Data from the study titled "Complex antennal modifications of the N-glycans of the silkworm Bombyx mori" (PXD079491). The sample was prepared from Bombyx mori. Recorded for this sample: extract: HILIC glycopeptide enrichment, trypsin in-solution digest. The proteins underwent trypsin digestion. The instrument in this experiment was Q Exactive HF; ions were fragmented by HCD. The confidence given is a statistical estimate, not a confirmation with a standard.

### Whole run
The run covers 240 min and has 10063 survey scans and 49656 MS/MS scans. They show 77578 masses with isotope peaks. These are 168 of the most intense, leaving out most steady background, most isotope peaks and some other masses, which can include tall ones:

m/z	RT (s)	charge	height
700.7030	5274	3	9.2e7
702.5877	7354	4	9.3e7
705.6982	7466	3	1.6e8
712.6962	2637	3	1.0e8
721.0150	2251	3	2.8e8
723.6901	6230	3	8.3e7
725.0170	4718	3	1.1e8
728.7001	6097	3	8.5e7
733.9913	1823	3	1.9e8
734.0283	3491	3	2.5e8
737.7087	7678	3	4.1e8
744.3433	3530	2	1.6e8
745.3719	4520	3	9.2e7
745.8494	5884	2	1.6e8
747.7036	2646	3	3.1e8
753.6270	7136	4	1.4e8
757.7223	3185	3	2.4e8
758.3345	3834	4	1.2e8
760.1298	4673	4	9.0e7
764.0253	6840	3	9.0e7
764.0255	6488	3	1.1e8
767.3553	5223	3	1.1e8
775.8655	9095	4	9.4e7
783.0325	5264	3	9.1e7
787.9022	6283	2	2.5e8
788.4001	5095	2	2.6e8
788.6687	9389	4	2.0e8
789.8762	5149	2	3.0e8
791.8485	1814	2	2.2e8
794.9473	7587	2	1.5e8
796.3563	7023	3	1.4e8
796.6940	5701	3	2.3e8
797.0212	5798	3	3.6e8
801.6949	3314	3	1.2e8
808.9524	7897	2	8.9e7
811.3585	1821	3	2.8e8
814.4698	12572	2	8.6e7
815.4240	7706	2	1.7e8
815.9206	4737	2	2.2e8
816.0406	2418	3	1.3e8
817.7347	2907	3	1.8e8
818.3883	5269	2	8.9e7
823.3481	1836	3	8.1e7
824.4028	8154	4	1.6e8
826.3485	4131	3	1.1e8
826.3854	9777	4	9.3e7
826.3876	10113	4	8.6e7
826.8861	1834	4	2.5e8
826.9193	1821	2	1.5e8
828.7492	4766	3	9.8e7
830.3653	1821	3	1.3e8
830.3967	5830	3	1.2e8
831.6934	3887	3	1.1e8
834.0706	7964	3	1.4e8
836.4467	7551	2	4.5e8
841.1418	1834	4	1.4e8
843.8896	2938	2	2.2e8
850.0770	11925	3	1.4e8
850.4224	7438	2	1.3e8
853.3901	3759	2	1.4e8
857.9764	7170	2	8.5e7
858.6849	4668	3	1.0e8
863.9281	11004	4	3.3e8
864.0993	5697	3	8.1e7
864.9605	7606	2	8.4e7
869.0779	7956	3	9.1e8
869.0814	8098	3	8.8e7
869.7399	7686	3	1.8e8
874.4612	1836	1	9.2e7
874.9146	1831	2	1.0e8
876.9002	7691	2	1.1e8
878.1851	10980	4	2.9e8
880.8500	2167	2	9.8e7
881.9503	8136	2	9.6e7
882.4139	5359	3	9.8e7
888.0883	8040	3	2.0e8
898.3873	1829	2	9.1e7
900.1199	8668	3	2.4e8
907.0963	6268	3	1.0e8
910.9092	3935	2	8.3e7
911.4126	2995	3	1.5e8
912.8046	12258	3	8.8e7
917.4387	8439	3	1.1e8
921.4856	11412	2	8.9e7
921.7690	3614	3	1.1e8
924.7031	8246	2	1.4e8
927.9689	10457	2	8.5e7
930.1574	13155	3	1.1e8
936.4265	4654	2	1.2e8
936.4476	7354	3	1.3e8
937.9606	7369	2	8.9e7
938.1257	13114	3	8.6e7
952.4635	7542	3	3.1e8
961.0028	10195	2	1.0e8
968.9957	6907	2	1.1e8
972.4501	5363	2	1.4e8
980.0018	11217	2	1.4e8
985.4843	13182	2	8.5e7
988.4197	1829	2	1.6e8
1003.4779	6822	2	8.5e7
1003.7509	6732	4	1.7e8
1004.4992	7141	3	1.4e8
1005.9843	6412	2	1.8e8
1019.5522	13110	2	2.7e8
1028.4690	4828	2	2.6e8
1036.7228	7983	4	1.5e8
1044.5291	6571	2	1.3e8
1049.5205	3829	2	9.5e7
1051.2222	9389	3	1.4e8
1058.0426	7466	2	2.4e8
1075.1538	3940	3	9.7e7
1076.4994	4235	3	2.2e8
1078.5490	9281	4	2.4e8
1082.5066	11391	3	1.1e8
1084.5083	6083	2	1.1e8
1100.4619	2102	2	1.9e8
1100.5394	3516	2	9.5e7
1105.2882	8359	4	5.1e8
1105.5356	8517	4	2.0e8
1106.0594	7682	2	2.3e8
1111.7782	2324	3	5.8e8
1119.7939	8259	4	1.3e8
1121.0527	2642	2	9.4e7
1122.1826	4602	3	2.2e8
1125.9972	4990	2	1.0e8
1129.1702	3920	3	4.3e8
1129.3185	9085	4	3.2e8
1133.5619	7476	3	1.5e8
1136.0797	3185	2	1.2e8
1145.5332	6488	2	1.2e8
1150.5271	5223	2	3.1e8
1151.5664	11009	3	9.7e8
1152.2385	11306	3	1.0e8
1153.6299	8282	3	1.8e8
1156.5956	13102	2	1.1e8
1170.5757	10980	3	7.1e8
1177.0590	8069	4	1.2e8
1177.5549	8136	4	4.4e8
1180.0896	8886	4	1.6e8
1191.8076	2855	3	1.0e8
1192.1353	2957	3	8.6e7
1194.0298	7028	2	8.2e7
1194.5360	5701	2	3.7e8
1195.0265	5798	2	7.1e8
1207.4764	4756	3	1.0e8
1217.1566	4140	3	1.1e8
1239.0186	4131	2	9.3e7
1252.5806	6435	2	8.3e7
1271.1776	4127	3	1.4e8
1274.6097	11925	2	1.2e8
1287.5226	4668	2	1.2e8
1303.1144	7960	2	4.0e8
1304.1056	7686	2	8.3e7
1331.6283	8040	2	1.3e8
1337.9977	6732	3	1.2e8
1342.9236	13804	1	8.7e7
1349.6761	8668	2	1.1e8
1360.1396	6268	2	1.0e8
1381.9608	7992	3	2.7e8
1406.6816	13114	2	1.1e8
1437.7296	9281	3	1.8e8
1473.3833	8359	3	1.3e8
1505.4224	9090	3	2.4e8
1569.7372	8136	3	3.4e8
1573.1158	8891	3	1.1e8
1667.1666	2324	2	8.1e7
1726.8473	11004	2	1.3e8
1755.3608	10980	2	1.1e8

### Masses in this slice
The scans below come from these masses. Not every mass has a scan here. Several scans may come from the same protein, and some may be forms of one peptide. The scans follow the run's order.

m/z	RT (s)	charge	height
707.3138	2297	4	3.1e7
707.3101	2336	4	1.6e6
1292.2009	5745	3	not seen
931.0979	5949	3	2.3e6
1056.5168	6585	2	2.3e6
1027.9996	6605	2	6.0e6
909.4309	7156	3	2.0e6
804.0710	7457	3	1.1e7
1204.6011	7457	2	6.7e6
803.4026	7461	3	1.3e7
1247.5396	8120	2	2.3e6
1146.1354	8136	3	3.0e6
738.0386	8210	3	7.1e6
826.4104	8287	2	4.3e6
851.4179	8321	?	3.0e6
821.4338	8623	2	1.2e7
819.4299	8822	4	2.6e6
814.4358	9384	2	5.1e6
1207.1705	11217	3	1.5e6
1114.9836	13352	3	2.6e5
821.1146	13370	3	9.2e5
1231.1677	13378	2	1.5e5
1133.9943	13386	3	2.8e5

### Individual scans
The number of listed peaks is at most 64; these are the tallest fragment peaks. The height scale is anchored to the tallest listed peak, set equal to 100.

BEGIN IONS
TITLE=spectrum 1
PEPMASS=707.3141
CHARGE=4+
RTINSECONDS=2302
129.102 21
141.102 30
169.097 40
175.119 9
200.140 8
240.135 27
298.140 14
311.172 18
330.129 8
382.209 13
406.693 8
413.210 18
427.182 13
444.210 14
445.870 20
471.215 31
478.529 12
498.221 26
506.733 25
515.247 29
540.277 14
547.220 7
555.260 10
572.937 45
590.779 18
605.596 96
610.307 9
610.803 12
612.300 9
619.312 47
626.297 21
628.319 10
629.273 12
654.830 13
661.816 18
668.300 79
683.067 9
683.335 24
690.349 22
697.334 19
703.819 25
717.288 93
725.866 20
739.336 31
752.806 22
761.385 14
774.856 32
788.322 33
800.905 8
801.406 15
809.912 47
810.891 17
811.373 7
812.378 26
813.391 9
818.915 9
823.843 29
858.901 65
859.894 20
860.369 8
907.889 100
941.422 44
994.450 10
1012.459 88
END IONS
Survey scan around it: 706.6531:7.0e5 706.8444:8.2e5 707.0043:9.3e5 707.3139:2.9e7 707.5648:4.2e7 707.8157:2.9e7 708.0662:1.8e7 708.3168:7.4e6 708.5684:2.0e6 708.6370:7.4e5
What each peak is:
* 812.378 = y7+
* 406.693 = y7++
* 941.422 = y8+
* 471.215 = y8++
* 1012.459 = y9+
* 506.733 = y9++
* 994.450 = y9-H2O+
* 498.221 = y9-NH3++
Top candidate: ETAYLEMLTQADDM[Oxidation]WAEMEGGYKK [uncertain, 50%]; ETAYLEM[Oxidation]LTQADDMWAEMEGGYKK [outside chance, 5%]
The doubt is over which residue is modified.

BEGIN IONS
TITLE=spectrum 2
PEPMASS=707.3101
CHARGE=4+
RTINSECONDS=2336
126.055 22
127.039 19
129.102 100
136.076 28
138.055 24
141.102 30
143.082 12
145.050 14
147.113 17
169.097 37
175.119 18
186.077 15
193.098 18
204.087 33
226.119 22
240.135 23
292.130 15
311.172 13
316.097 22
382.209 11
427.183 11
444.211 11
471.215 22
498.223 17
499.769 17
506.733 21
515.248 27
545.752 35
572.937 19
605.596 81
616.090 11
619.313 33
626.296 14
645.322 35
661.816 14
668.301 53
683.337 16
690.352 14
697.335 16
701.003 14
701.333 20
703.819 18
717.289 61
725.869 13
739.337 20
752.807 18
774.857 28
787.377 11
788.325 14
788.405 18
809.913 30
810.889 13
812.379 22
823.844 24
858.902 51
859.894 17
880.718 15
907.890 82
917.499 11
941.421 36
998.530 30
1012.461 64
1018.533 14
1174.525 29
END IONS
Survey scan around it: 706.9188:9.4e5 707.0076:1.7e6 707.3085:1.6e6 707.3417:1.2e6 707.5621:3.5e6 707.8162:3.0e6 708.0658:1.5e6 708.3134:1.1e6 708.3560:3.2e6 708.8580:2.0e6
What each peak is:
* 147.113 = y1+
* 812.379 = y7+
* 941.421 = y8+
* 471.215 = y8++
* 1012.461 = y9+
* 506.733 = y9++
* 788.325 = y13++
* 823.844 = y14++
* 498.223 = y9-NH3++
* 136.076 = imm Y
Top candidate: ETAYLEMLTQADDM[Oxidation]WAEMEGGYKK [uncertain, 50%]; ETAYLEM[Oxidation]LTQADDMWAEMEGGYKK [outside chance, 10%]
The doubt is over which residue is modified.

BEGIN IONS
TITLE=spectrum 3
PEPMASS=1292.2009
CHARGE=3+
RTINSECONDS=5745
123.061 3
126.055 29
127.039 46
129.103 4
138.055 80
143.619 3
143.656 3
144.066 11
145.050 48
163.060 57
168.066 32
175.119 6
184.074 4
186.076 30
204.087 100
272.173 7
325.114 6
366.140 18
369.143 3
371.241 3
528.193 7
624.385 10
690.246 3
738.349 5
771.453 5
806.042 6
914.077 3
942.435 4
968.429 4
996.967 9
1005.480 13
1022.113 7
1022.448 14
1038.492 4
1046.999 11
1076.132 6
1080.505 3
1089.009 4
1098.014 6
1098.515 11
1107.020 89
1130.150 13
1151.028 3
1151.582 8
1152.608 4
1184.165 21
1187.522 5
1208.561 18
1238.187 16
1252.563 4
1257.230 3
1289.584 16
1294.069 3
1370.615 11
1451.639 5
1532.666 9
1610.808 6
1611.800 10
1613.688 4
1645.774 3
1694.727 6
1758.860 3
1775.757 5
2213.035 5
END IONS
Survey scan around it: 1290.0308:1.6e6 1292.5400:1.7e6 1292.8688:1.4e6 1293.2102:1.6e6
What each peak is:
* 175.119 = y1+
* 272.173 = y2+
* 371.241 = y3+
* 624.385 = y6+
* 771.453 = y7+
* 1645.774 = y14+
* 1758.860 = y15+
* 138.055 = HexNAc fragment oxonium
* 144.066 = HexNAc fragment oxonium
* 168.066 = HexNAc-2H2O oxonium
* 186.076 = HexNAc-H2O oxonium
* 204.087 = HexNAc oxonium
* 366.140 = HexHexNAc oxonium
* 528.193 = Hex2HexNAc oxonium
* 738.349 = Y1+++
* 806.042 = Y2+++
* 914.077 = Y4+++
* 1005.480 = Y0++
* 1107.020 = Y1++
* 1208.561 = Y2++
* 1289.584 = Y3++
* 1370.615 = Y4++
* 1451.639 = Y5++
* 2213.035 = Y1+
Top candidate: HN[Glycan:HexNAc2Hex9]LSEYDHNEFPGVVPR [probable, 90%]

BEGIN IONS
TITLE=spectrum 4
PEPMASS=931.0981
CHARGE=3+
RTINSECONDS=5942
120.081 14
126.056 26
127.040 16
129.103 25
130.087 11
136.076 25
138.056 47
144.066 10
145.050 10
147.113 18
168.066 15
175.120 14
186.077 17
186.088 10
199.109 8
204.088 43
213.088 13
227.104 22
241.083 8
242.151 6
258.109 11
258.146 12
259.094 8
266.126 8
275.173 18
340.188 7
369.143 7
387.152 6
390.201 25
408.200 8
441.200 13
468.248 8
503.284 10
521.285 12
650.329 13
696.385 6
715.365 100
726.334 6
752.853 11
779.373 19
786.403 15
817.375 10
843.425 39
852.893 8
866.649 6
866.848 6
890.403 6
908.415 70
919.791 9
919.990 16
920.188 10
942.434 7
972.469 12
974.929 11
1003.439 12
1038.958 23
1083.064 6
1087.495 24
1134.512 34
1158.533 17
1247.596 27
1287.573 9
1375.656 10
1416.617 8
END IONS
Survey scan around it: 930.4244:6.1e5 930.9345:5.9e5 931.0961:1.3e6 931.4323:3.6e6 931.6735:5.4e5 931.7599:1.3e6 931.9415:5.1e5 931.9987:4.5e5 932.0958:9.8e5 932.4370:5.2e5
What each peak is:
* 147.113 = y1+
* 275.173 = y2+
* 390.201 = y3+
* 503.284 = y4+
* 715.365 = y6+
* 786.403 = y7+
* 843.425 = y8+
* 972.469 = y9+
* 1087.495 = y10+
* 1158.533 = y11+
* 1287.573 = y12+
* 1416.617 = y13+
* 942.434 = y17++
* 266.126 = b2+
* 408.200 = b4+
* 521.285 = b5+
* 650.329 = b6+
* 779.373 = b7+
* 908.415 = b8+
* 1134.512 = b10+
* 1247.596 = b11+
* 1375.656 = b12+
* 752.853 = b13++
* 817.375 = b14++
* 852.893 = b15++
* 974.929 = b17++
* 1003.439 = b18++
* 1038.958 = b19++
* 129.103 = y1-H2O+
* 130.087 = y1-NH3+
* 258.146 = y2-NH3+
* 890.403 = b8-H2O+
* 199.109 = internal EP-CO
* 213.088 = internal PD
* 227.104 = internal EP
* 241.083 = internal EE-H2O
* 242.151 = internal IQ
* 258.109 = internal QE
* 259.094 = internal EE
* 340.188 = internal PEI
* 369.143 = internal QEE-H2O
* 387.152 = internal QEE
* 441.200 = internal PDID
* 468.248 = internal PEIQ
* 726.334 = internal PEIQEE
Top candidate: HQAALEEEPEIQEEADEGAPDIDQK [secure, 99%]

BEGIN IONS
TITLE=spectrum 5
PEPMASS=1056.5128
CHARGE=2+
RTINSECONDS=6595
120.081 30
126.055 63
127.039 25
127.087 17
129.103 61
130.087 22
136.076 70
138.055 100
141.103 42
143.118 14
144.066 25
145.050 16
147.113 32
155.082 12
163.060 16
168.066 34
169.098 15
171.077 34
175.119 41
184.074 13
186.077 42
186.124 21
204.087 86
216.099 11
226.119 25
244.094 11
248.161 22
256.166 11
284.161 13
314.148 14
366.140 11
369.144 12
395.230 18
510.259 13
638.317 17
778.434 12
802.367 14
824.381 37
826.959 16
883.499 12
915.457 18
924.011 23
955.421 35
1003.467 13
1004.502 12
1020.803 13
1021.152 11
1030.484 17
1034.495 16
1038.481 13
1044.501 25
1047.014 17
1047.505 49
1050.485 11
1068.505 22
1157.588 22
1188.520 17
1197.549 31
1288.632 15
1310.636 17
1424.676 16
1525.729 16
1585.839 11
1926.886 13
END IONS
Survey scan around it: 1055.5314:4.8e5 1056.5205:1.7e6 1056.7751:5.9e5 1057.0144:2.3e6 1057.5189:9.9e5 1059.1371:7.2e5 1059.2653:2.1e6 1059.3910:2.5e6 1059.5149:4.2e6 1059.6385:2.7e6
What each peak is:
* 147.113 = y1+
* 248.161 = y2+
* 395.230 = y3+
* 510.259 = y4+
* 638.317 = y5+
* 824.381 = y7+
* 955.421 = y8+
* 1068.505 = y9+
* 1197.549 = y10+
* 1310.636 = y11+
* 1424.676 = y12+
* 1525.729 = y13+
* 1926.886 = y17+
* 186.124 = b1+
* 802.367 = b7+
* 915.457 = b8+
* 1044.501 = b9+
* 1157.588 = b10+
* 1288.632 = b11+
* 129.103 = y1-H2O+
* 130.087 = y1-NH3+
* 226.119 = b2-NH3+
* 1047.505 = prec-H2O++
* 120.081 = imm F
Top candidate: [Carbamidomethyl]-KGESQTNIEIMGEQDFTK [uncertain, 60%]; K[Carbamidomethyl]GESQTNIEIMGEQDFTK [outside chance, 10%]
The doubt is over which residue is modified.

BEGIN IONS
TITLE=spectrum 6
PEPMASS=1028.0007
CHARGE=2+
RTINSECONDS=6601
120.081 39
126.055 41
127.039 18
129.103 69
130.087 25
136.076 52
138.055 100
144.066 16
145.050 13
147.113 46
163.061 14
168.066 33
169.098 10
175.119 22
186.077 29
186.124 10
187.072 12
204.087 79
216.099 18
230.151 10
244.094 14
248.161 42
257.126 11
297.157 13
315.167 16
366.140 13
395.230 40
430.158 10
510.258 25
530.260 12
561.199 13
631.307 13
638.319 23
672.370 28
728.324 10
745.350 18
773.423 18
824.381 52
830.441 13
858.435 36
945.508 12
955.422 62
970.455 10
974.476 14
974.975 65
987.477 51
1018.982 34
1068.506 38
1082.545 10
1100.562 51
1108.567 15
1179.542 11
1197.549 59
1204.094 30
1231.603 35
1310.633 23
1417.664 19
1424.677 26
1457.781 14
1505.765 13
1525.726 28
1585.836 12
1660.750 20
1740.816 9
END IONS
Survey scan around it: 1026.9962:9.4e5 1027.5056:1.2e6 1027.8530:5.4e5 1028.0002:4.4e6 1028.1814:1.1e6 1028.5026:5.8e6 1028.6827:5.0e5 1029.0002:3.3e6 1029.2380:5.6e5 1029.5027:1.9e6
What each peak is:
* 147.113 = y1+
* 248.161 = y2+
* 395.230 = y3+
* 510.258 = y4+
* 638.319 = y5+
* 824.381 = y7+
* 955.422 = y8+
* 1068.506 = y9+
* 1197.549 = y10+
* 1310.633 = y11+
* 1424.677 = y12+
* 1525.726 = y13+
* 1740.816 = y15+
* 186.124 = b2+
* 315.167 = b3+
* 530.260 = b5+
* 631.307 = b6+
* 745.350 = b7+
* 858.435 = b8+
* 987.477 = b9+
* 1100.562 = b10+
* 1231.603 = b11+
* 1417.664 = b13+
* 1660.750 = b15+
* 129.103 = y1-H2O+
* 130.087 = y1-NH3+
* 230.151 = y2-H2O+
* 1179.542 = y10-H2O+
* 169.098 = b2-NH3+
* 297.157 = b3-H2O+
* 728.324 = b7-NH3+
* 970.455 = b9-NH3+
* 1082.545 = b10-H2O+
* 830.441 = a8+
* 1018.982 = prec-H2O++
* 187.072 = internal GE
* 216.099 = internal SQ
* 244.094 = internal QD
* 430.158 = internal GEQD
* 120.081 = imm F
Top candidate: KGESQTNIEIMGEQDFTK [secure, 99%]

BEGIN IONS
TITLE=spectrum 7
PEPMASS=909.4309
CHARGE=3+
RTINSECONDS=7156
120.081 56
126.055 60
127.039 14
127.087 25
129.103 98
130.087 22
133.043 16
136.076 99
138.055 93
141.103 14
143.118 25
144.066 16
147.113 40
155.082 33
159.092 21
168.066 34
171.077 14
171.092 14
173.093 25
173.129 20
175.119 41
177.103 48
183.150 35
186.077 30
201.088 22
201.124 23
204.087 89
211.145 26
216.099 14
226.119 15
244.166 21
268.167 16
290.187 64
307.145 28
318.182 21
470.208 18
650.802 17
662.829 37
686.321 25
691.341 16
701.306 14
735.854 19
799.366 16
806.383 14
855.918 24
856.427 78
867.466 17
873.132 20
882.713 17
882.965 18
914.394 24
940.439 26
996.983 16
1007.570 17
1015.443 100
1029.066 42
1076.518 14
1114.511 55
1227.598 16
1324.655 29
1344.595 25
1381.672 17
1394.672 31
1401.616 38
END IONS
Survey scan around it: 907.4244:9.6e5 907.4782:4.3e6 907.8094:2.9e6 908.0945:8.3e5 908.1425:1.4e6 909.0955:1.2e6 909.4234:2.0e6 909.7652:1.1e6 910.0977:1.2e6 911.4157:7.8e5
What each peak is:
* 147.113 = y1+
* 307.145 = y2+
* 470.208 = y3+
* 799.366 = y6+
* 914.394 = y7+
* 1015.443 = y8+
* 1114.511 = y9+
* 1227.598 = y10+
* 1324.655 = y11+
* 662.829 = y11++
* 1381.672 = y12+
* 691.341 = y12++
* 201.088 = b2+
* 1344.595 = b14+
* 1401.616 = b15+
* 701.306 = b15++
* 806.383 = b17++
* 855.918 = b18++
* 129.103 = y1-H2O+
* 130.087 = y1-NH3+
* 173.093 = a2+
* 226.119 = internal AGP
* 268.167 = internal GPL
* 133.043 = imm C(cam)
* 136.076 = imm Y
* 856.427 = b18++ isotope
Top candidate: AEGEEGEKGESLGAGPLVTDTDLYC[Carbamidomethyl]K picked at isotope +1 [probable, 90%]

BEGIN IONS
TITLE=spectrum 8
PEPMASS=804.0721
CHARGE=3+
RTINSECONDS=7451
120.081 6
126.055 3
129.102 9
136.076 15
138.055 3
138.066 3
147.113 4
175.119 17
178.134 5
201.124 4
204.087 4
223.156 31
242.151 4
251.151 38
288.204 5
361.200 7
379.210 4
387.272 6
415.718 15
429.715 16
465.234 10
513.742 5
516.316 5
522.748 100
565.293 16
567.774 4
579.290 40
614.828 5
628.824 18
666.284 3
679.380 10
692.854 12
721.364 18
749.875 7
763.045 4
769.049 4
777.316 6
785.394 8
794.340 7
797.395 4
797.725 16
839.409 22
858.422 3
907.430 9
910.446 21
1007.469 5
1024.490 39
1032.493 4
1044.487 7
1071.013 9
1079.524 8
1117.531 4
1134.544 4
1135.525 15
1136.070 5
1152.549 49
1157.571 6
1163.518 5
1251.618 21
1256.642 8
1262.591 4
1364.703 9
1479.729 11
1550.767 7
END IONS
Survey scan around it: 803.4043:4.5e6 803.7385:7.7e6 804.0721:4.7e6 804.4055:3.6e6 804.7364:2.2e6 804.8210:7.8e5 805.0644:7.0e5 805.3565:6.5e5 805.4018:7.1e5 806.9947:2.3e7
What each peak is:
* 175.119 = y1+
* 288.204 = y2+
* 387.272 = y3+
* 516.316 = y4+
* 679.380 = y5+
* 839.409 = y6+
* 910.446 = y7+
* 1024.490 = y8+
* 1152.549 = y9+
* 1251.618 = y10+
* 1364.703 = y11+
* 1479.729 = y12+
* 1550.767 = y13+
* 1079.524 = y18++
* 1136.070 = y19++
* 251.151 = b2+
* 379.210 = b3+
* 721.364 = b6+
* 858.422 = b7+
* 429.715 = b7++
* 465.234 = b8++
* 1044.487 = b9+
* 522.748 = b9++
* 1157.571 = b10+
* 579.290 = b10++
* 1256.642 = b11+
* 628.824 = b11++
* 692.854 = b12++
* 749.875 = b13++
* 785.394 = b14++
* 1117.531 = b19++
* 1007.469 = y8-NH3+
* 1134.544 = y9-H2O+
* 1135.525 = y9-NH3+
* 567.774 = y9-H2O++
* 1071.013 = y18-NH3++
* 361.200 = b3-H2O+
* 513.742 = b9-H2O++
* 223.156 = a2+
* 797.395 = prec-H2O+++
* 797.725 = prec-NH3+++
* 242.151 = internal LQ
* 136.076 = imm Y
Top candidate: HLQLNDHADLVQNAC[Carbamidomethyl]YEVLR picked at isotope +2 [secure, 99%]

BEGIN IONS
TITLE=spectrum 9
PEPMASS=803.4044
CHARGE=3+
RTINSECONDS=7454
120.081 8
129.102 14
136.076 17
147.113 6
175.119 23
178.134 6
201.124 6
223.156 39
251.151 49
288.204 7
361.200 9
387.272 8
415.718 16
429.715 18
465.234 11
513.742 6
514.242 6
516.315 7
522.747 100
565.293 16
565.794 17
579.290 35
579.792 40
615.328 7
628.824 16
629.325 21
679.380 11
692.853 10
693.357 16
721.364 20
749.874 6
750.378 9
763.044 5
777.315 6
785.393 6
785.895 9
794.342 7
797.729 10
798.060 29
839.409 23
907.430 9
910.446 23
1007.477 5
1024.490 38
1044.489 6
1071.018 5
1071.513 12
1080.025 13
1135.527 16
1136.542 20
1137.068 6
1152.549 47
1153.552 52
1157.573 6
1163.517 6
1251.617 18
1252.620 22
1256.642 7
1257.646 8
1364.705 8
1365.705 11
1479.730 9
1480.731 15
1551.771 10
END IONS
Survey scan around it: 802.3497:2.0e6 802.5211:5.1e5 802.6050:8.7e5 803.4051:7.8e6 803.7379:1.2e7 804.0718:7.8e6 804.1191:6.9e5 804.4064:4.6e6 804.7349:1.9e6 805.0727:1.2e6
What each peak is:
* 175.119 = y1+
* 288.204 = y2+
* 387.272 = y3+
* 516.315 = y4+
* 679.380 = y5+
* 839.409 = y6+
* 910.446 = y7+
* 1024.490 = y8+
* 1152.549 = y9+
* 1251.617 = y10+
* 1364.705 = y11+
* 1479.730 = y12+
* 251.151 = b2+
* 721.364 = b6+
* 429.715 = b7++
* 465.234 = b8++
* 1044.489 = b9+
* 522.747 = b9++
* 1157.573 = b10+
* 579.290 = b10++
* 1256.642 = b11+
* 628.824 = b11++
* 692.853 = b12++
* 749.874 = b13++
* 785.393 = b14++
* 1135.527 = y9-NH3+
* 1071.018 = y18-NH3++
* 361.200 = b3-H2O+
* 513.742 = b9-H2O++
* 1480.731 = b13-H2O+
* 1551.771 = b14-H2O+
* 223.156 = a2+
* 797.729 = prec-NH3+++
* 136.076 = imm Y
* 514.242 = b9-H2O++ isotope
* 579.792 = b10++ isotope
* 629.325 = b11++ isotope
* 693.357 = b12++ isotope
* 750.378 = b13++ isotope
* 785.895 = b14++ isotope
* 1071.513 = y18-NH3++ isotope
* 1153.552 = y9+ isotope
* 1252.620 = y10+ isotope
* 1257.646 = b11+ isotope
* 1365.705 = y11+ isotope
Top candidate: HLQLNDHADLVQNAC[Carbamidomethyl]YEVLR [secure, 99%]

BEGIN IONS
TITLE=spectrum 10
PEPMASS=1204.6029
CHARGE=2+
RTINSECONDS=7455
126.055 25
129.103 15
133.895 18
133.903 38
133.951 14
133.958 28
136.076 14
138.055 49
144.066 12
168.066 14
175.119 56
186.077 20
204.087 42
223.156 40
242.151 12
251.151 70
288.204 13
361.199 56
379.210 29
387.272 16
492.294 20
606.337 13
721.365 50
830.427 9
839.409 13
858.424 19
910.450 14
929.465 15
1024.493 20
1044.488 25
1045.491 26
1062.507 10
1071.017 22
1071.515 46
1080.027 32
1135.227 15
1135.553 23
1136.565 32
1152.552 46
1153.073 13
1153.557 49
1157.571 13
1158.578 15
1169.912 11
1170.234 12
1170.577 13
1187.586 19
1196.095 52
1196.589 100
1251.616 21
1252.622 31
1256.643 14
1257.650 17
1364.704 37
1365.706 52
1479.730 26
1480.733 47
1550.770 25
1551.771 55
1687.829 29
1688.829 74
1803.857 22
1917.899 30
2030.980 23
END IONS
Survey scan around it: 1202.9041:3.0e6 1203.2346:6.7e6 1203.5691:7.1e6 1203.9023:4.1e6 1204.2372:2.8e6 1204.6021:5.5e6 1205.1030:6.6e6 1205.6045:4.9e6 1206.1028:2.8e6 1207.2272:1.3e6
Same neutral mass as scan 9, at another charge and at about the same time. Shared peaks include scan 9's y3+, y6+, y7+, y8+, y9+, y10+, y11+ and y12+.
What each peak is:
* 175.119 = y1+
* 288.204 = y2+
* 387.272 = y3+
* 839.409 = y6+
* 910.450 = y7+
* 1024.493 = y8+
* 1152.552 = y9+
* 1251.616 = y10+
* 1364.704 = y11+
* 1479.730 = y12+
* 1550.770 = y13+
* 1687.829 = y14+
* 251.151 = b2+
* 379.210 = b3+
* 492.294 = b4+
* 606.337 = b5+
* 721.365 = b6+
* 858.424 = b7+
* 929.465 = b8+
* 1044.488 = b9+
* 1157.571 = b10+
* 1256.643 = b11+
* 1071.017 = y18-NH3++
* 361.199 = b3-H2O+
* 1480.733 = b13-H2O+
* 1551.771 = b14-H2O+
* 223.156 = a2+
* 830.427 = a7+
* 242.151 = internal LQ
* 136.076 = imm Y
* 1045.491 = b9+ isotope
* 1071.515 = y18-NH3++ isotope
* 1153.557 = y9+ isotope
* 1158.578 = b10+ isotope
* 1252.622 = y10+ isotope
* 1257.650 = b11+ isotope
* 1365.706 = y11+ isotope
Top candidate: HLQLNDHADLVQNAC[Carbamidomethyl]YEVLR [secure, 99%]

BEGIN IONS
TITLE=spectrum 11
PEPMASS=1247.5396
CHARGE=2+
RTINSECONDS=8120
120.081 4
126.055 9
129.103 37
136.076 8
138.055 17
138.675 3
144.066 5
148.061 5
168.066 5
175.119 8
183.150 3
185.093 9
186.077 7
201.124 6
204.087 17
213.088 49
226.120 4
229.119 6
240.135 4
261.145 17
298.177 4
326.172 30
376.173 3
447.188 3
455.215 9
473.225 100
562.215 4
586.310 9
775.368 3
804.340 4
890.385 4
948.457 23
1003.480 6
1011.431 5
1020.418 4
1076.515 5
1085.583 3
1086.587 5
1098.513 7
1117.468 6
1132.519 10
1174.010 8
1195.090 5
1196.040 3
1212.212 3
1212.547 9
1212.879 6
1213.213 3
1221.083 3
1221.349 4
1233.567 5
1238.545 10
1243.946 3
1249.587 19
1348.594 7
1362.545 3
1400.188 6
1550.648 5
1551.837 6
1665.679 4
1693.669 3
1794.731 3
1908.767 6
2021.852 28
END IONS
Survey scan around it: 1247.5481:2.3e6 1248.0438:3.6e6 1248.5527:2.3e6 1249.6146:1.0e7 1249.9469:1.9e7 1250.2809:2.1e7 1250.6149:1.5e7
What each peak is:
* 148.061 = y1+
* 261.145 = y2+
* 376.173 = y3+
* 473.225 = y4+
* 586.310 = y5+
* 775.368 = b7+
* 890.385 = b8+
* 1003.480 = b9+
* 1132.519 = b10+
* 1233.567 = b11+
* 1348.594 = b12+
* 1550.648 = b14+
* 1665.679 = b15+
* 1794.731 = b16+
* 1908.767 = b17+
* 2021.852 = b18+
* 1011.431 = b18++
* 1117.468 = b20++
* 1174.010 = b21++
* 455.215 = y4-H2O+
* 185.093 = internal PS
* 201.124 = internal DL-CO
* 213.088 = internal PD
* 229.119 = internal DL
* 326.172 = internal LPD
* 447.188 = internal PSFD
* 562.215 = internal PSFDD
* 120.081 = imm F
Top candidate: AEKPSFDDLETDSDDENLPDLE [secure, 99%]

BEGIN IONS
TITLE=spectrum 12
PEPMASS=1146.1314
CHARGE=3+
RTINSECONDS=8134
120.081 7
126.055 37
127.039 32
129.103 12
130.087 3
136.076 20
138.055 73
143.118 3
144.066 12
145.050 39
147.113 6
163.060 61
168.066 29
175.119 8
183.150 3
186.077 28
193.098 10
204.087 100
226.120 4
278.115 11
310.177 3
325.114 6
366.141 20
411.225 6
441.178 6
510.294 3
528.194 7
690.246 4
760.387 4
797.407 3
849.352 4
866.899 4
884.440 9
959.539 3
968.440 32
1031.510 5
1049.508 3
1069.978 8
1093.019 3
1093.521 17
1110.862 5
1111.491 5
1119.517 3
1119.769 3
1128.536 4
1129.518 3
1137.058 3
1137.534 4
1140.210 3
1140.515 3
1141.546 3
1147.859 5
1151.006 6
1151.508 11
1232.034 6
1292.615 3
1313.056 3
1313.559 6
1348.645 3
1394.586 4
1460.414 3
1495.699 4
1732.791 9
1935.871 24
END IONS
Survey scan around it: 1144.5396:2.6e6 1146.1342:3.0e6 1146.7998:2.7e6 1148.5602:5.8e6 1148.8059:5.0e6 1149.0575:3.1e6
What each peak is: none
Top candidate: none found

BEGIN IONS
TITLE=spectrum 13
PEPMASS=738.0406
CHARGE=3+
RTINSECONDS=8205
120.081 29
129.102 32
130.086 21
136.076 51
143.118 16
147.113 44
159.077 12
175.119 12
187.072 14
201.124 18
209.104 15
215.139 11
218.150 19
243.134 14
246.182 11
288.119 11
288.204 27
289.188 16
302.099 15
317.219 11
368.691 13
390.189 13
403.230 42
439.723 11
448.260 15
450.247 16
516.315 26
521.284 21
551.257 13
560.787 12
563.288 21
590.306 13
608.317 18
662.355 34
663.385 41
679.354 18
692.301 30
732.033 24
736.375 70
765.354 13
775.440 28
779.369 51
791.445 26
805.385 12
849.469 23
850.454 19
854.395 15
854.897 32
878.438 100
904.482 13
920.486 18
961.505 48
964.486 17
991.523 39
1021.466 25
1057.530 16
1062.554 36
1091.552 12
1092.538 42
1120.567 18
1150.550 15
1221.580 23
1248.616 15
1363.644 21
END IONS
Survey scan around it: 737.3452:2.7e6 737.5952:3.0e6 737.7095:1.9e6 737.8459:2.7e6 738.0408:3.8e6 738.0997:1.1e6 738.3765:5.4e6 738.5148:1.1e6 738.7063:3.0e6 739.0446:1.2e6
What each peak is:
* 147.113 = y1+
* 246.182 = y2+
* 317.219 = y3+
* 448.260 = y4+
* 563.288 = y5+
* 662.355 = y6+
* 775.440 = y7+
* 904.482 = y8+
* 961.505 = y9+
* 1062.554 = y10+
* 1248.616 = y12+
* 1363.644 = y13+
* 209.104 = b2+
* 450.247 = b5+
* 521.284 = b6+
* 608.317 = b7+
* 679.354 = b8+
* 736.375 = b9+
* 368.691 = b9++
* 964.486 = b11+
* 1150.550 = b13+
* 129.102 = y1-H2O+
* 130.086 = y1-NH3+
* 590.306 = b7-H2O+
* 732.033 = prec-H2O+++
* 288.119 = internal GET
* 302.099 = internal DGE
Top candidate: HAAGLASAGIDGETGEIVDMAVK [secure, 99%]

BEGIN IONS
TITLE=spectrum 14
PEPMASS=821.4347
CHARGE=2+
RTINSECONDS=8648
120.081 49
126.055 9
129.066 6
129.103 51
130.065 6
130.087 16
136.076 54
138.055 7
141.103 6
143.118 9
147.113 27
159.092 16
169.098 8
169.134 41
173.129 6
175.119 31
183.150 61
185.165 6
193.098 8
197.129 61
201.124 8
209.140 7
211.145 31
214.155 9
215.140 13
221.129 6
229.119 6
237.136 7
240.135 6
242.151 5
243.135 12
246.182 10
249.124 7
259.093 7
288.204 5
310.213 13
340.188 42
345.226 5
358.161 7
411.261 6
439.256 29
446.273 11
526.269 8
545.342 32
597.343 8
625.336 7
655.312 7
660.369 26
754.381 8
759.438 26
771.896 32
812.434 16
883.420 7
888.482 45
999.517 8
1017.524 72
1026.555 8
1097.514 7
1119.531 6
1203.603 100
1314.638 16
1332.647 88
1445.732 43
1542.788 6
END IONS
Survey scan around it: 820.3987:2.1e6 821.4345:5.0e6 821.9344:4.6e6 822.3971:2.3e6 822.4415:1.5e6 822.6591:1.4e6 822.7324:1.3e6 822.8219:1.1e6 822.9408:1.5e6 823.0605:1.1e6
What each peak is:
* 175.119 = y1+
* 345.226 = y3+
* 446.273 = y4+
* 545.342 = y5+
* 660.369 = y6+
* 759.438 = y7+
* 888.482 = y8+
* 1017.524 = y9+
* 1203.603 = y10+
* 1332.647 = y11+
* 1445.732 = y12+
* 1542.788 = y13+
* 771.896 = y13++
* 197.129 = b2+
* 310.213 = b3+
* 439.256 = b4+
* 625.336 = b5+
* 754.381 = b6+
* 883.420 = b7+
* 1097.514 = b9+
* 999.517 = y9-H2O+
* 1314.638 = y11-H2O+
* 169.134 = a2+
* 411.261 = a4+
* 597.343 = a5+
* 173.129 = internal VT-CO
* 183.150 = internal PI-CO
* 201.124 = internal VT
* 211.145 = internal PI
* 215.140 = internal IE-CO
* 229.119 = internal EV
* 243.135 = internal IE
* 259.093 = internal EE
* 340.188 = internal PIE
* 358.161 = internal EEV
* 526.269 = internal PIEW
* 655.312 = internal PIEWE
* 159.092 = imm W
Top candidate: VPIEWEEVDVTAVR [secure, 99%]

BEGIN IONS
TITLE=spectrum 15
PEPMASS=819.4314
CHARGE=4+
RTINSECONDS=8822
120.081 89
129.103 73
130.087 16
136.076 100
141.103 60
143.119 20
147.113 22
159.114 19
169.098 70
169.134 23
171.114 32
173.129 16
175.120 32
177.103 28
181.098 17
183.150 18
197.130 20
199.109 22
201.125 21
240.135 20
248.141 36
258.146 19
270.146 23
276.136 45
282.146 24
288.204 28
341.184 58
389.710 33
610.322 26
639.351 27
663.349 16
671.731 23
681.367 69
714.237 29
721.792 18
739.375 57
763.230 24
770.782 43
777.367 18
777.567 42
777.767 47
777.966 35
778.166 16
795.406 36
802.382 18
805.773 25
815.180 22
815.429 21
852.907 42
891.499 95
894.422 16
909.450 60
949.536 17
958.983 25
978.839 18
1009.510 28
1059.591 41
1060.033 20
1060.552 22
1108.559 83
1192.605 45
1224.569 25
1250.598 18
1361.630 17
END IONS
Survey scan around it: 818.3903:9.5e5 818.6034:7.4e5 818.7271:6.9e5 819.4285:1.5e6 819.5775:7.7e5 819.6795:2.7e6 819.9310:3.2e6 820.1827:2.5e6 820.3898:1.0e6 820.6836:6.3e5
What each peak is:
* 175.120 = y1+
* 639.351 = y5+
* 1224.569 = y10+
* 1361.630 = y11+
* 802.382 = y13++
* 852.907 = y14++
* 909.450 = y15++
* 958.983 = y16++
* 1009.510 = y17++
* 1060.033 = y18++
* 1108.559 = y19++
* 739.375 = y19+++
* 1192.605 = y21++
* 795.406 = y21+++
* 978.839 = y27+++
* 169.098 = b2+
* 240.135 = b3+
* 341.184 = b4+
* 610.322 = b7+
* 681.367 = b8+
* 891.499 = b10+
* 1059.591 = b12+
* 663.349 = b8-H2O+
* 141.103 = a2+
* 815.180 = prec-NH3++++
* 171.114 = internal TP-CO
* 173.129 = internal TV-CO
* 181.098 = internal TP-H2O
* 199.109 = internal TP
* 201.125 = internal TV
* 270.146 = internal PAT
* 120.081 = imm F
* 136.076 = imm Y
* 815.429 = prec-NH3++++ isotope
Top candidate: APATPTAAPLPAPTTVITLEHGEHFDSTLYR [secure, 98%]

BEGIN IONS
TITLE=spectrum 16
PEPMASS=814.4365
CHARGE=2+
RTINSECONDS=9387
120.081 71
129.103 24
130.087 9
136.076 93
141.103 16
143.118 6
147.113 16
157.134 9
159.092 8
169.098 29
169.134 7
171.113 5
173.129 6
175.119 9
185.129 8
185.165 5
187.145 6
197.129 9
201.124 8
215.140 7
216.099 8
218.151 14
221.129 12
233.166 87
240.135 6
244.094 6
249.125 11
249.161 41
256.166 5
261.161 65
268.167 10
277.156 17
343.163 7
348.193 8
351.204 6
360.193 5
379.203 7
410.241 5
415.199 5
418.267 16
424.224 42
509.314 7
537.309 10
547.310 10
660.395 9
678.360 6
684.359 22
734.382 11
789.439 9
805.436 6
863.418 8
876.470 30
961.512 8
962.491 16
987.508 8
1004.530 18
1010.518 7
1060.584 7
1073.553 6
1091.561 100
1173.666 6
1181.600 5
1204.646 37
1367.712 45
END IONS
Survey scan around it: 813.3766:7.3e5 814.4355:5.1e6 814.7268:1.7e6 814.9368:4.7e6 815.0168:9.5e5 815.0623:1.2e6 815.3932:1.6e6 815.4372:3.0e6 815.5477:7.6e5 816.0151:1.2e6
What each peak is:
* 147.113 = y1+
* 218.151 = y2+
* 418.267 = y4+
* 547.310 = y5+
* 660.395 = y6+
* 789.439 = y7+
* 876.470 = y8+
* 1004.530 = y9+
* 1091.561 = y10+
* 1204.646 = y11+
* 1367.712 = y12+
* 684.359 = y12++
* 261.161 = b2+
* 424.224 = b3+
* 537.309 = b4+
* 129.103 = y1-H2O+
* 130.087 = y1-NH3+
* 201.124 = y2-NH3+
* 987.508 = y9-NH3+
* 1073.553 = y10-H2O+
* 233.166 = a2+
* 509.314 = a4+
* 805.436 = prec-H2O++
* 157.134 = internal IA-CO
* 185.129 = internal IA
* 216.099 = internal SQ
* 249.161 = internal IY-CO
* 277.156 = internal IY
* 120.081 = imm F
* 136.076 = imm Y
Top candidate: FIYISQSELESIAK [secure, 99%]

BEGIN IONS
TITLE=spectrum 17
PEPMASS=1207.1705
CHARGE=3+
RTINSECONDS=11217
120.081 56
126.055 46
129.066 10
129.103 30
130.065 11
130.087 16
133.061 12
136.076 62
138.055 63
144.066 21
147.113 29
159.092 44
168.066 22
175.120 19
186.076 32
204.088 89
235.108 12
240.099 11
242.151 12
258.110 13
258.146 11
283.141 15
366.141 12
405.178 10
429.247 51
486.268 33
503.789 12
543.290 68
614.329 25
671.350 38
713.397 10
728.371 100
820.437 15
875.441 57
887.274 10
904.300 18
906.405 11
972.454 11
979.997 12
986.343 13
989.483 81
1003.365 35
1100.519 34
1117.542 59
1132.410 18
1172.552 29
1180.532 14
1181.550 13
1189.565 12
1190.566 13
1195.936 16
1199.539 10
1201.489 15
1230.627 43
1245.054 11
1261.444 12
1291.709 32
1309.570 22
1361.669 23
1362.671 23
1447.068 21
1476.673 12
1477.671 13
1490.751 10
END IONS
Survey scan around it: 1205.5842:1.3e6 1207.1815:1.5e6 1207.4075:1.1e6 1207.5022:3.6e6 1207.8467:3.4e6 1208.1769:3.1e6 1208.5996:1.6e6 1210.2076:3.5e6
What each peak is:
* 147.113 = y1+
* 429.247 = y4+
* 486.268 = y5+
* 543.290 = y6+
* 614.329 = y7+
* 671.350 = y8+
* 728.371 = y9+
* 875.441 = y10+
* 989.483 = y11+
* 1117.542 = y12+
* 1230.627 = y13+
* 1361.669 = y14+
* 904.300 = b7+
* 1003.365 = b8+
* 1132.410 = b9+
* 1261.444 = b10+
* 129.103 = y1-H2O+
* 130.087 = y1-NH3+
* 258.146 = y2-NH3+
* 972.454 = y11-NH3+
* 1100.519 = y12-NH3+
* 887.274 = b7-NH3+
* 986.343 = b8-NH3+
* 1201.489 = prec-NH3+++
* 129.066 = internal GA
* 240.099 = internal EQ-H2O
* 242.151 = internal LQ
* 258.110 = internal EQ
* 283.141 = internal PGQ
* 405.178 = internal FEQ
* 120.081 = imm F
* 136.076 = imm Y
* 159.092 = imm W
* 1362.671 = y14+ isotope
Top candidate: WNDEDDEVEENNSYDFEQMLQNFGGAGGPGQK [secure, 99%]

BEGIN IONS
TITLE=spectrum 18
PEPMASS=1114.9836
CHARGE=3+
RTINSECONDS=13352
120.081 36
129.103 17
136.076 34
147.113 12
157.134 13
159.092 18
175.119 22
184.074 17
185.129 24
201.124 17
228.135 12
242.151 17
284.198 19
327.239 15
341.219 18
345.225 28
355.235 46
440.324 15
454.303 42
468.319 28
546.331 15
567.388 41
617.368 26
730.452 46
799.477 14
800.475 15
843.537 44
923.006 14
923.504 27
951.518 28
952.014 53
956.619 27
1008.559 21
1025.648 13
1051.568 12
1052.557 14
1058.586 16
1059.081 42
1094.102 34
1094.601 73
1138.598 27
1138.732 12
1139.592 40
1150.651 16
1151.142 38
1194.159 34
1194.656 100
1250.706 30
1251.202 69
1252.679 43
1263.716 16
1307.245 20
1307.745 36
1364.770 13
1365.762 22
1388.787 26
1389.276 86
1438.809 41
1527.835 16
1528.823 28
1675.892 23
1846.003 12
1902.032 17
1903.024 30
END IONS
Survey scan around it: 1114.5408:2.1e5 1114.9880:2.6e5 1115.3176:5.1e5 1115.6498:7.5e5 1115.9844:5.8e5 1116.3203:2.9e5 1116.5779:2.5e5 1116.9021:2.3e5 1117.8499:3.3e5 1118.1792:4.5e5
What each peak is:
* 175.119 = y1+
* 345.225 = y3+
* 799.477 = y8+
* 1051.568 = y10+
* 1138.598 = y11+
* 1364.770 = y13+
* 1527.835 = y14+
* 923.006 = y17++
* 1902.032 = y18+
* 951.518 = y18++
* 1058.586 = y20++
* 1094.102 = y21++
* 1150.651 = y22++
* 1194.159 = y23++
* 1250.706 = y24++
* 1307.245 = y25++
* 1388.787 = y26++
* 185.129 = b2+
* 355.235 = b4+
* 468.319 = b5+
* 567.388 = b6+
* 730.452 = b7+
* 843.537 = b8+
* 956.619 = b9+
* 1025.648 = b10-H2O+
* 1138.732 = b11-H2O+
* 1263.716 = b24-H2O++
* 157.134 = a2+
* 327.239 = a4+
* 440.324 = a5+
* 201.124 = internal IS
* 228.135 = internal LGG
* 242.151 = internal AIG
* 284.198 = internal IGL
* 341.219 = internal LGGL
* 120.081 = imm F
* 136.076 = imm Y
* 800.475 = y8+ isotope
* 923.504 = y17++ isotope
* 952.014 = y18++ isotope
* 1094.601 = y21++ isotope
* 1251.202 = y24++ isotope
* 1307.745 = y25++ isotope
* 1365.762 = y13+ isotope
* 1903.024 = y18+ isotope
Top candidate: IAIGLVYLISIATLGGLFYIISHDVGIANGIR [secure, 98%]

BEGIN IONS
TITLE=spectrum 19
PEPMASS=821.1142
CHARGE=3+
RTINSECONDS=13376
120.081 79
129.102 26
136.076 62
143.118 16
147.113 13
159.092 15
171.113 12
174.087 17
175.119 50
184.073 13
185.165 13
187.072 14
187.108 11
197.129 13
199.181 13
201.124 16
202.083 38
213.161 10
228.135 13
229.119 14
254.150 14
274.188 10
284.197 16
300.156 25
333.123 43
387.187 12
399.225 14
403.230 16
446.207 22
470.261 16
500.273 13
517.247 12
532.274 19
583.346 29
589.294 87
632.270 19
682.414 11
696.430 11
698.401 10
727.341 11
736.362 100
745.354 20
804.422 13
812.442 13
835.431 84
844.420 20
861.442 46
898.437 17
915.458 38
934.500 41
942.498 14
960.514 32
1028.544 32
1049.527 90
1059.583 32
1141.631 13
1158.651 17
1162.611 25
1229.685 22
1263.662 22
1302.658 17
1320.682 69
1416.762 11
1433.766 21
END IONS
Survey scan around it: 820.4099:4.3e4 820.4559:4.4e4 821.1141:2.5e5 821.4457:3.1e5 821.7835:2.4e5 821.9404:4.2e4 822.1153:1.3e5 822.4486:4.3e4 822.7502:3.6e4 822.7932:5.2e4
What each peak is:
* 175.119 = y1+
* 403.230 = y3+
* 532.274 = y4+
* 589.294 = y5+
* 736.362 = y6+
* 835.431 = y7+
* 934.500 = y8+
* 1049.527 = y9+
* 1162.611 = y10+
* 1263.662 = y11+
* 1320.682 = y12+
* 1433.766 = y13+
* 202.083 = b2+
* 333.123 = b3+
* 446.207 = b4+
* 517.247 = b5+
* 632.270 = b6+
* 745.354 = b7+
* 844.420 = b8+
* 915.458 = b9+
* 1028.544 = b10+
* 1141.631 = b11+
* 184.073 = b2-H2O+
* 727.341 = b7-H2O+
* 898.437 = b9-NH3+
* 174.087 = a2+
* 143.118 = internal VA-CO
* 171.113 = internal VA
* 185.165 = internal IV-CO
* 187.072 = internal AD
* 201.124 = internal DI-CO
* 213.161 = internal IV
* 229.119 = internal DI
* 284.197 = internal IVA
* 300.156 = internal LAD
* 387.187 = internal GTLD
* 399.225 = internal ADIV
* 120.081 = imm F
Top candidate: NSMLADIVAIIGTLDVVFGEIDR [secure, 99%]

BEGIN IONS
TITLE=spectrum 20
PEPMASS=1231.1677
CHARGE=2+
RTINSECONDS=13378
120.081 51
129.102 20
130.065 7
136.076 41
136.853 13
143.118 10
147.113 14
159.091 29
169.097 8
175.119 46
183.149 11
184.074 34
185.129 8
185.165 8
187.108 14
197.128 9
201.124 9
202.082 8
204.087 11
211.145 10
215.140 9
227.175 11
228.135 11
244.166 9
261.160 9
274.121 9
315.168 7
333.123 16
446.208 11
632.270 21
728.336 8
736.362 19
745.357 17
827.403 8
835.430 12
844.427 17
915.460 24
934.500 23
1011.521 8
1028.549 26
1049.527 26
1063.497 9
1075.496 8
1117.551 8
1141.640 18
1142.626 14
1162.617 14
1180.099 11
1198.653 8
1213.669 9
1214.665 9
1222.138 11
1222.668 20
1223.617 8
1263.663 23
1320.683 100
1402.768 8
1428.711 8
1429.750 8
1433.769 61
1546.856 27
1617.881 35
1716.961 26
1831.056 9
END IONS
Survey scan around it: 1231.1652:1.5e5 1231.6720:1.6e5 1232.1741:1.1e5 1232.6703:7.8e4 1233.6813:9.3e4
The same neutral mass as scan 19, in a different charge state and at about the same time. The peaks in common include scan 19's y6+, y7+, y8+, y9+, y10+, y11+, y12+ and y13+.
What each peak is:
* 175.119 = y1+
* 736.362 = y6+
* 835.430 = y7+
* 934.500 = y8+
* 1049.527 = y9+
* 1162.617 = y10+
* 1263.663 = y11+
* 1320.683 = y12+
* 1433.769 = y13+
* 1546.856 = y14+
* 1617.881 = y15+
* 1716.961 = y16+
* 202.082 = b2+
* 333.123 = b3+
* 446.208 = b4+
* 632.270 = b6+
* 745.357 = b7+
* 844.427 = b8+
* 915.460 = b9+
* 1028.549 = b10+
* 1141.640 = b11+
* 1198.653 = b12+
* 184.074 = b2-H2O+
* 728.336 = b7-NH3+
* 827.403 = b8-NH3+
* 1011.521 = b10-NH3+
* 1222.138 = prec-H2O++
* 185.129 = internal LA
* 197.128 = internal TL-H2O
* 215.140 = internal TL
* 227.175 = internal II
* 120.081 = imm F
Top candidate: NSMLADIVAIIGTLDVVFGEIDR [secure, 99%]

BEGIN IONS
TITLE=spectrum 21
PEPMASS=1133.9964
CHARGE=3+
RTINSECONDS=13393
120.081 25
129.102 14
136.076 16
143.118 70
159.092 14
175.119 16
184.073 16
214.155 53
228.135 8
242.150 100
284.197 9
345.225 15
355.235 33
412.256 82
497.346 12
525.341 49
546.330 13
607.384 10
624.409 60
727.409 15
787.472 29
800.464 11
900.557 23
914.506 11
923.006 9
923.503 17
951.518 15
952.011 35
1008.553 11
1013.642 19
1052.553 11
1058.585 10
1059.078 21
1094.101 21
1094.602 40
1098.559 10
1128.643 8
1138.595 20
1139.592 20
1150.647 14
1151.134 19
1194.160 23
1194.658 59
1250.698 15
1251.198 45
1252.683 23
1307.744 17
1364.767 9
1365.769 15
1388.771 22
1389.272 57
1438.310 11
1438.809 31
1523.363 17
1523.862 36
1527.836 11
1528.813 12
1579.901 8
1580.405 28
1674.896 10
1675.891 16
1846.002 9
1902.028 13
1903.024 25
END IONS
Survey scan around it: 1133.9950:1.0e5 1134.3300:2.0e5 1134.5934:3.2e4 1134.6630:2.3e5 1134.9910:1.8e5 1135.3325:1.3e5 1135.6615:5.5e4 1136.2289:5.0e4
Against scan 18, this peptide measures about 57.04 Da heavier. Recurring here: that scan's y18+, y18++, y20++, y21++, y22++, y23++, y24++ and y26++. Shifted by that mass: that scan's b8+ to 900.557, b9+ to 1013.642.
What each peak is:
* 175.119 = y1+
* 345.225 = y3+
* 914.506 = y9+
* 1138.595 = y11+
* 1364.767 = y13+
* 1527.836 = y14+
* 1674.896 = y15+
* 923.006 = y17++
* 1902.028 = y18+
* 951.518 = y18++
* 1058.585 = y20++
* 1094.101 = y21++
* 1150.647 = y22++
* 1194.160 = y23++
* 1250.698 = y24++
* 1388.771 = y26++
* 1438.310 = y27++
* 1523.363 = y29++
* 1579.901 = y30++
* 242.150 = b2+
* 355.235 = b3+
* 412.256 = b4+
* 525.341 = b5+
* 624.409 = b6+
* 787.472 = b7+
* 900.557 = b8+
* 1013.642 = b9+
* 143.118 = a1+
* 214.155 = a2+
* 497.346 = a5+
* 228.135 = internal LGG
* 284.197 = internal IGL
* 120.081 = imm F
* 136.076 = imm Y
* 923.503 = y17++ isotope
* 1059.078 = y20++ isotope
* 1094.602 = y21++ isotope
* 1139.592 = y11+ isotope
* 1194.658 = y23++ isotope
* 1389.272 = y26++ isotope
* 1438.809 = y27++ isotope
* 1523.862 = y29++ isotope
* 1580.405 = y30++ isotope
* 1675.891 = y15+ isotope
* 1903.024 = y18+ isotope
Top candidate: [Carbamidomethyl]-IAIGLVYLISIATLGGLFYIISHDVGIANGIR [favoured, 75%]

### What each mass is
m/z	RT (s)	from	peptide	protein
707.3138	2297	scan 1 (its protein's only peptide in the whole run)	ETAYLEMLTQADDM[Oxidation]WAEMEGGYKK (uncertain)	PFTAIRE-interacting factor 1A (A0A8R2M701), if the peptide is right (rests on one peptide)
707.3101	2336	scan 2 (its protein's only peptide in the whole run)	ETAYLEMLTQADDM[Oxidation]WAEMEGGYKK (only a guess)	PFTAIRE-interacting factor 1A (A0A8R2M701), if the peptide is right (rests on one peptide)
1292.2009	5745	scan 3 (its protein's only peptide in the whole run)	HN[Glycan:HexNAc2Hex9]LSEYDHNEFPGVVPR	Mannosyltransferase (A0A8R2M954) (rests on one peptide)
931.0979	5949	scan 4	HQAALEEEPEIQEEADEGAPDIDQK	DDRGK domain-containing protein 1 (C0KYB6)
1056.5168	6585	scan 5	[Carbamidomethyl]-KGESQTNIEIMGEQDFTK (uncertain)	T-complex protein 1 subunit gamma (A0A8R1WM51), if the peptide is right
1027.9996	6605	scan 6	KGESQTNIEIMGEQDFTK	T-complex protein 1 subunit gamma (A0A8R1WM51)
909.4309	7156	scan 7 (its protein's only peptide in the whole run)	AEGEEGEKGESLGAGPLVTDTDLYC[Carbamidomethyl]K picked at isotope +1	Glycogen debranching enzyme (A0A8R2R4E8) (rests on one peptide)
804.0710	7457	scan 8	HLQLNDHADLVQNAC[Carbamidomethyl]YEVLR picked at isotope +2	Isocitrate dehydrogenase [NAD] subunit, mitochondrial (A0A8R2M4G3)
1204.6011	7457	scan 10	HLQLNDHADLVQNAC[Carbamidomethyl]YEVLR	Isocitrate dehydrogenase [NAD] subunit, mitochondrial (A0A8R2M4G3)
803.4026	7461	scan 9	HLQLNDHADLVQNAC[Carbamidomethyl]YEVLR	Isocitrate dehydrogenase [NAD] subunit, mitochondrial (A0A8R2M4G3)
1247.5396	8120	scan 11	AEKPSFDDLETDSDDENLPDLE	p23-like protein (Q5CCL6)
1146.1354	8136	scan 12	not assigned	-
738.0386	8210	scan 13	HAAGLASAGIDGETGEIVDMAVK	T-complex protein 1 subunit gamma (A0A8R1WM51)
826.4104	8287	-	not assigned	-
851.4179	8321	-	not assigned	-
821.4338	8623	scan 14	VPIEWEEVDVTAVR	Isocitrate dehydrogenase [NAD] subunit, mitochondrial (A0A8R2M4G3)
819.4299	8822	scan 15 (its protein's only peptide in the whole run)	APATPTAAPLPAPTTVITLEHGEHFDSTLYR	Glycogen debranching enzyme (A0A8R2R4E8) (rests on one peptide)
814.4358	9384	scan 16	FIYISQSELESIAK	DDRGK domain-containing protein 1 (C0KYB6)
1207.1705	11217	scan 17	WNDEDDEVEENNSYDFEQMLQNFGGAGGPGQK	p23-like protein (Q5CCL6)
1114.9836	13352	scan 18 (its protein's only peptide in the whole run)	IAIGLVYLISIATLGGLFYIISHDVGIANGIR	Succinate dehydrogenase [ubiquinone] cytochrome b small subunit (A0A8R2AKP4) (rests on one peptide)
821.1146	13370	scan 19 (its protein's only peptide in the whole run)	NSMLADIVAIIGTLDVVFGEIDR	Complex I-49kD (Q1HQ80) (rests on one peptide)
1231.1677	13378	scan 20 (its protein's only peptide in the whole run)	NSMLADIVAIIGTLDVVFGEIDR	Complex I-49kD (Q1HQ80) (rests on one peptide)
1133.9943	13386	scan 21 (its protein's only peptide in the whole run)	[Carbamidomethyl]-IAIGLVYLISIATLGGLFYIISHDVGIANGIR (uncertain)	Succinate dehydrogenase [ubiquinone] cytochrome b small subunit (A0A8R2AKP4), if the peptide is right (rests on one peptide)

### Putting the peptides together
- Scans 4 and 16: 2 peptides of DDRGK domain-containing protein 1 (C0KYB6). These scans cover residues 66-90 and 247-260 of its 289 residues.
- Scans 6 and 13: 2 peptides of T-complex protein 1 subunit gamma (101744569, A0A8R1WM51). These scans cover residues 250-267 and 466-488 of its 540 residues. Scan 5 may belong here too.
- Scans 7 and 15: 2 peptides of Glycogen debranching enzyme (A0A8R2R4E8). These scans cover residues 40-70 and 121-146 of its 1585 residues.
- Scans 8, 9, 10 and 14: 2 peptides of Isocitrate dehydrogenase [NAD] subunit, mitochondrial (A0A8R2M4G3). These scans cover residues 90-103 and 347-366 of its 393 residues.
- Scans 11 and 17: 2 peptides of p23-like protein (692504, Q5CCL6). These scans cover residues 111-164 of its 164 residues.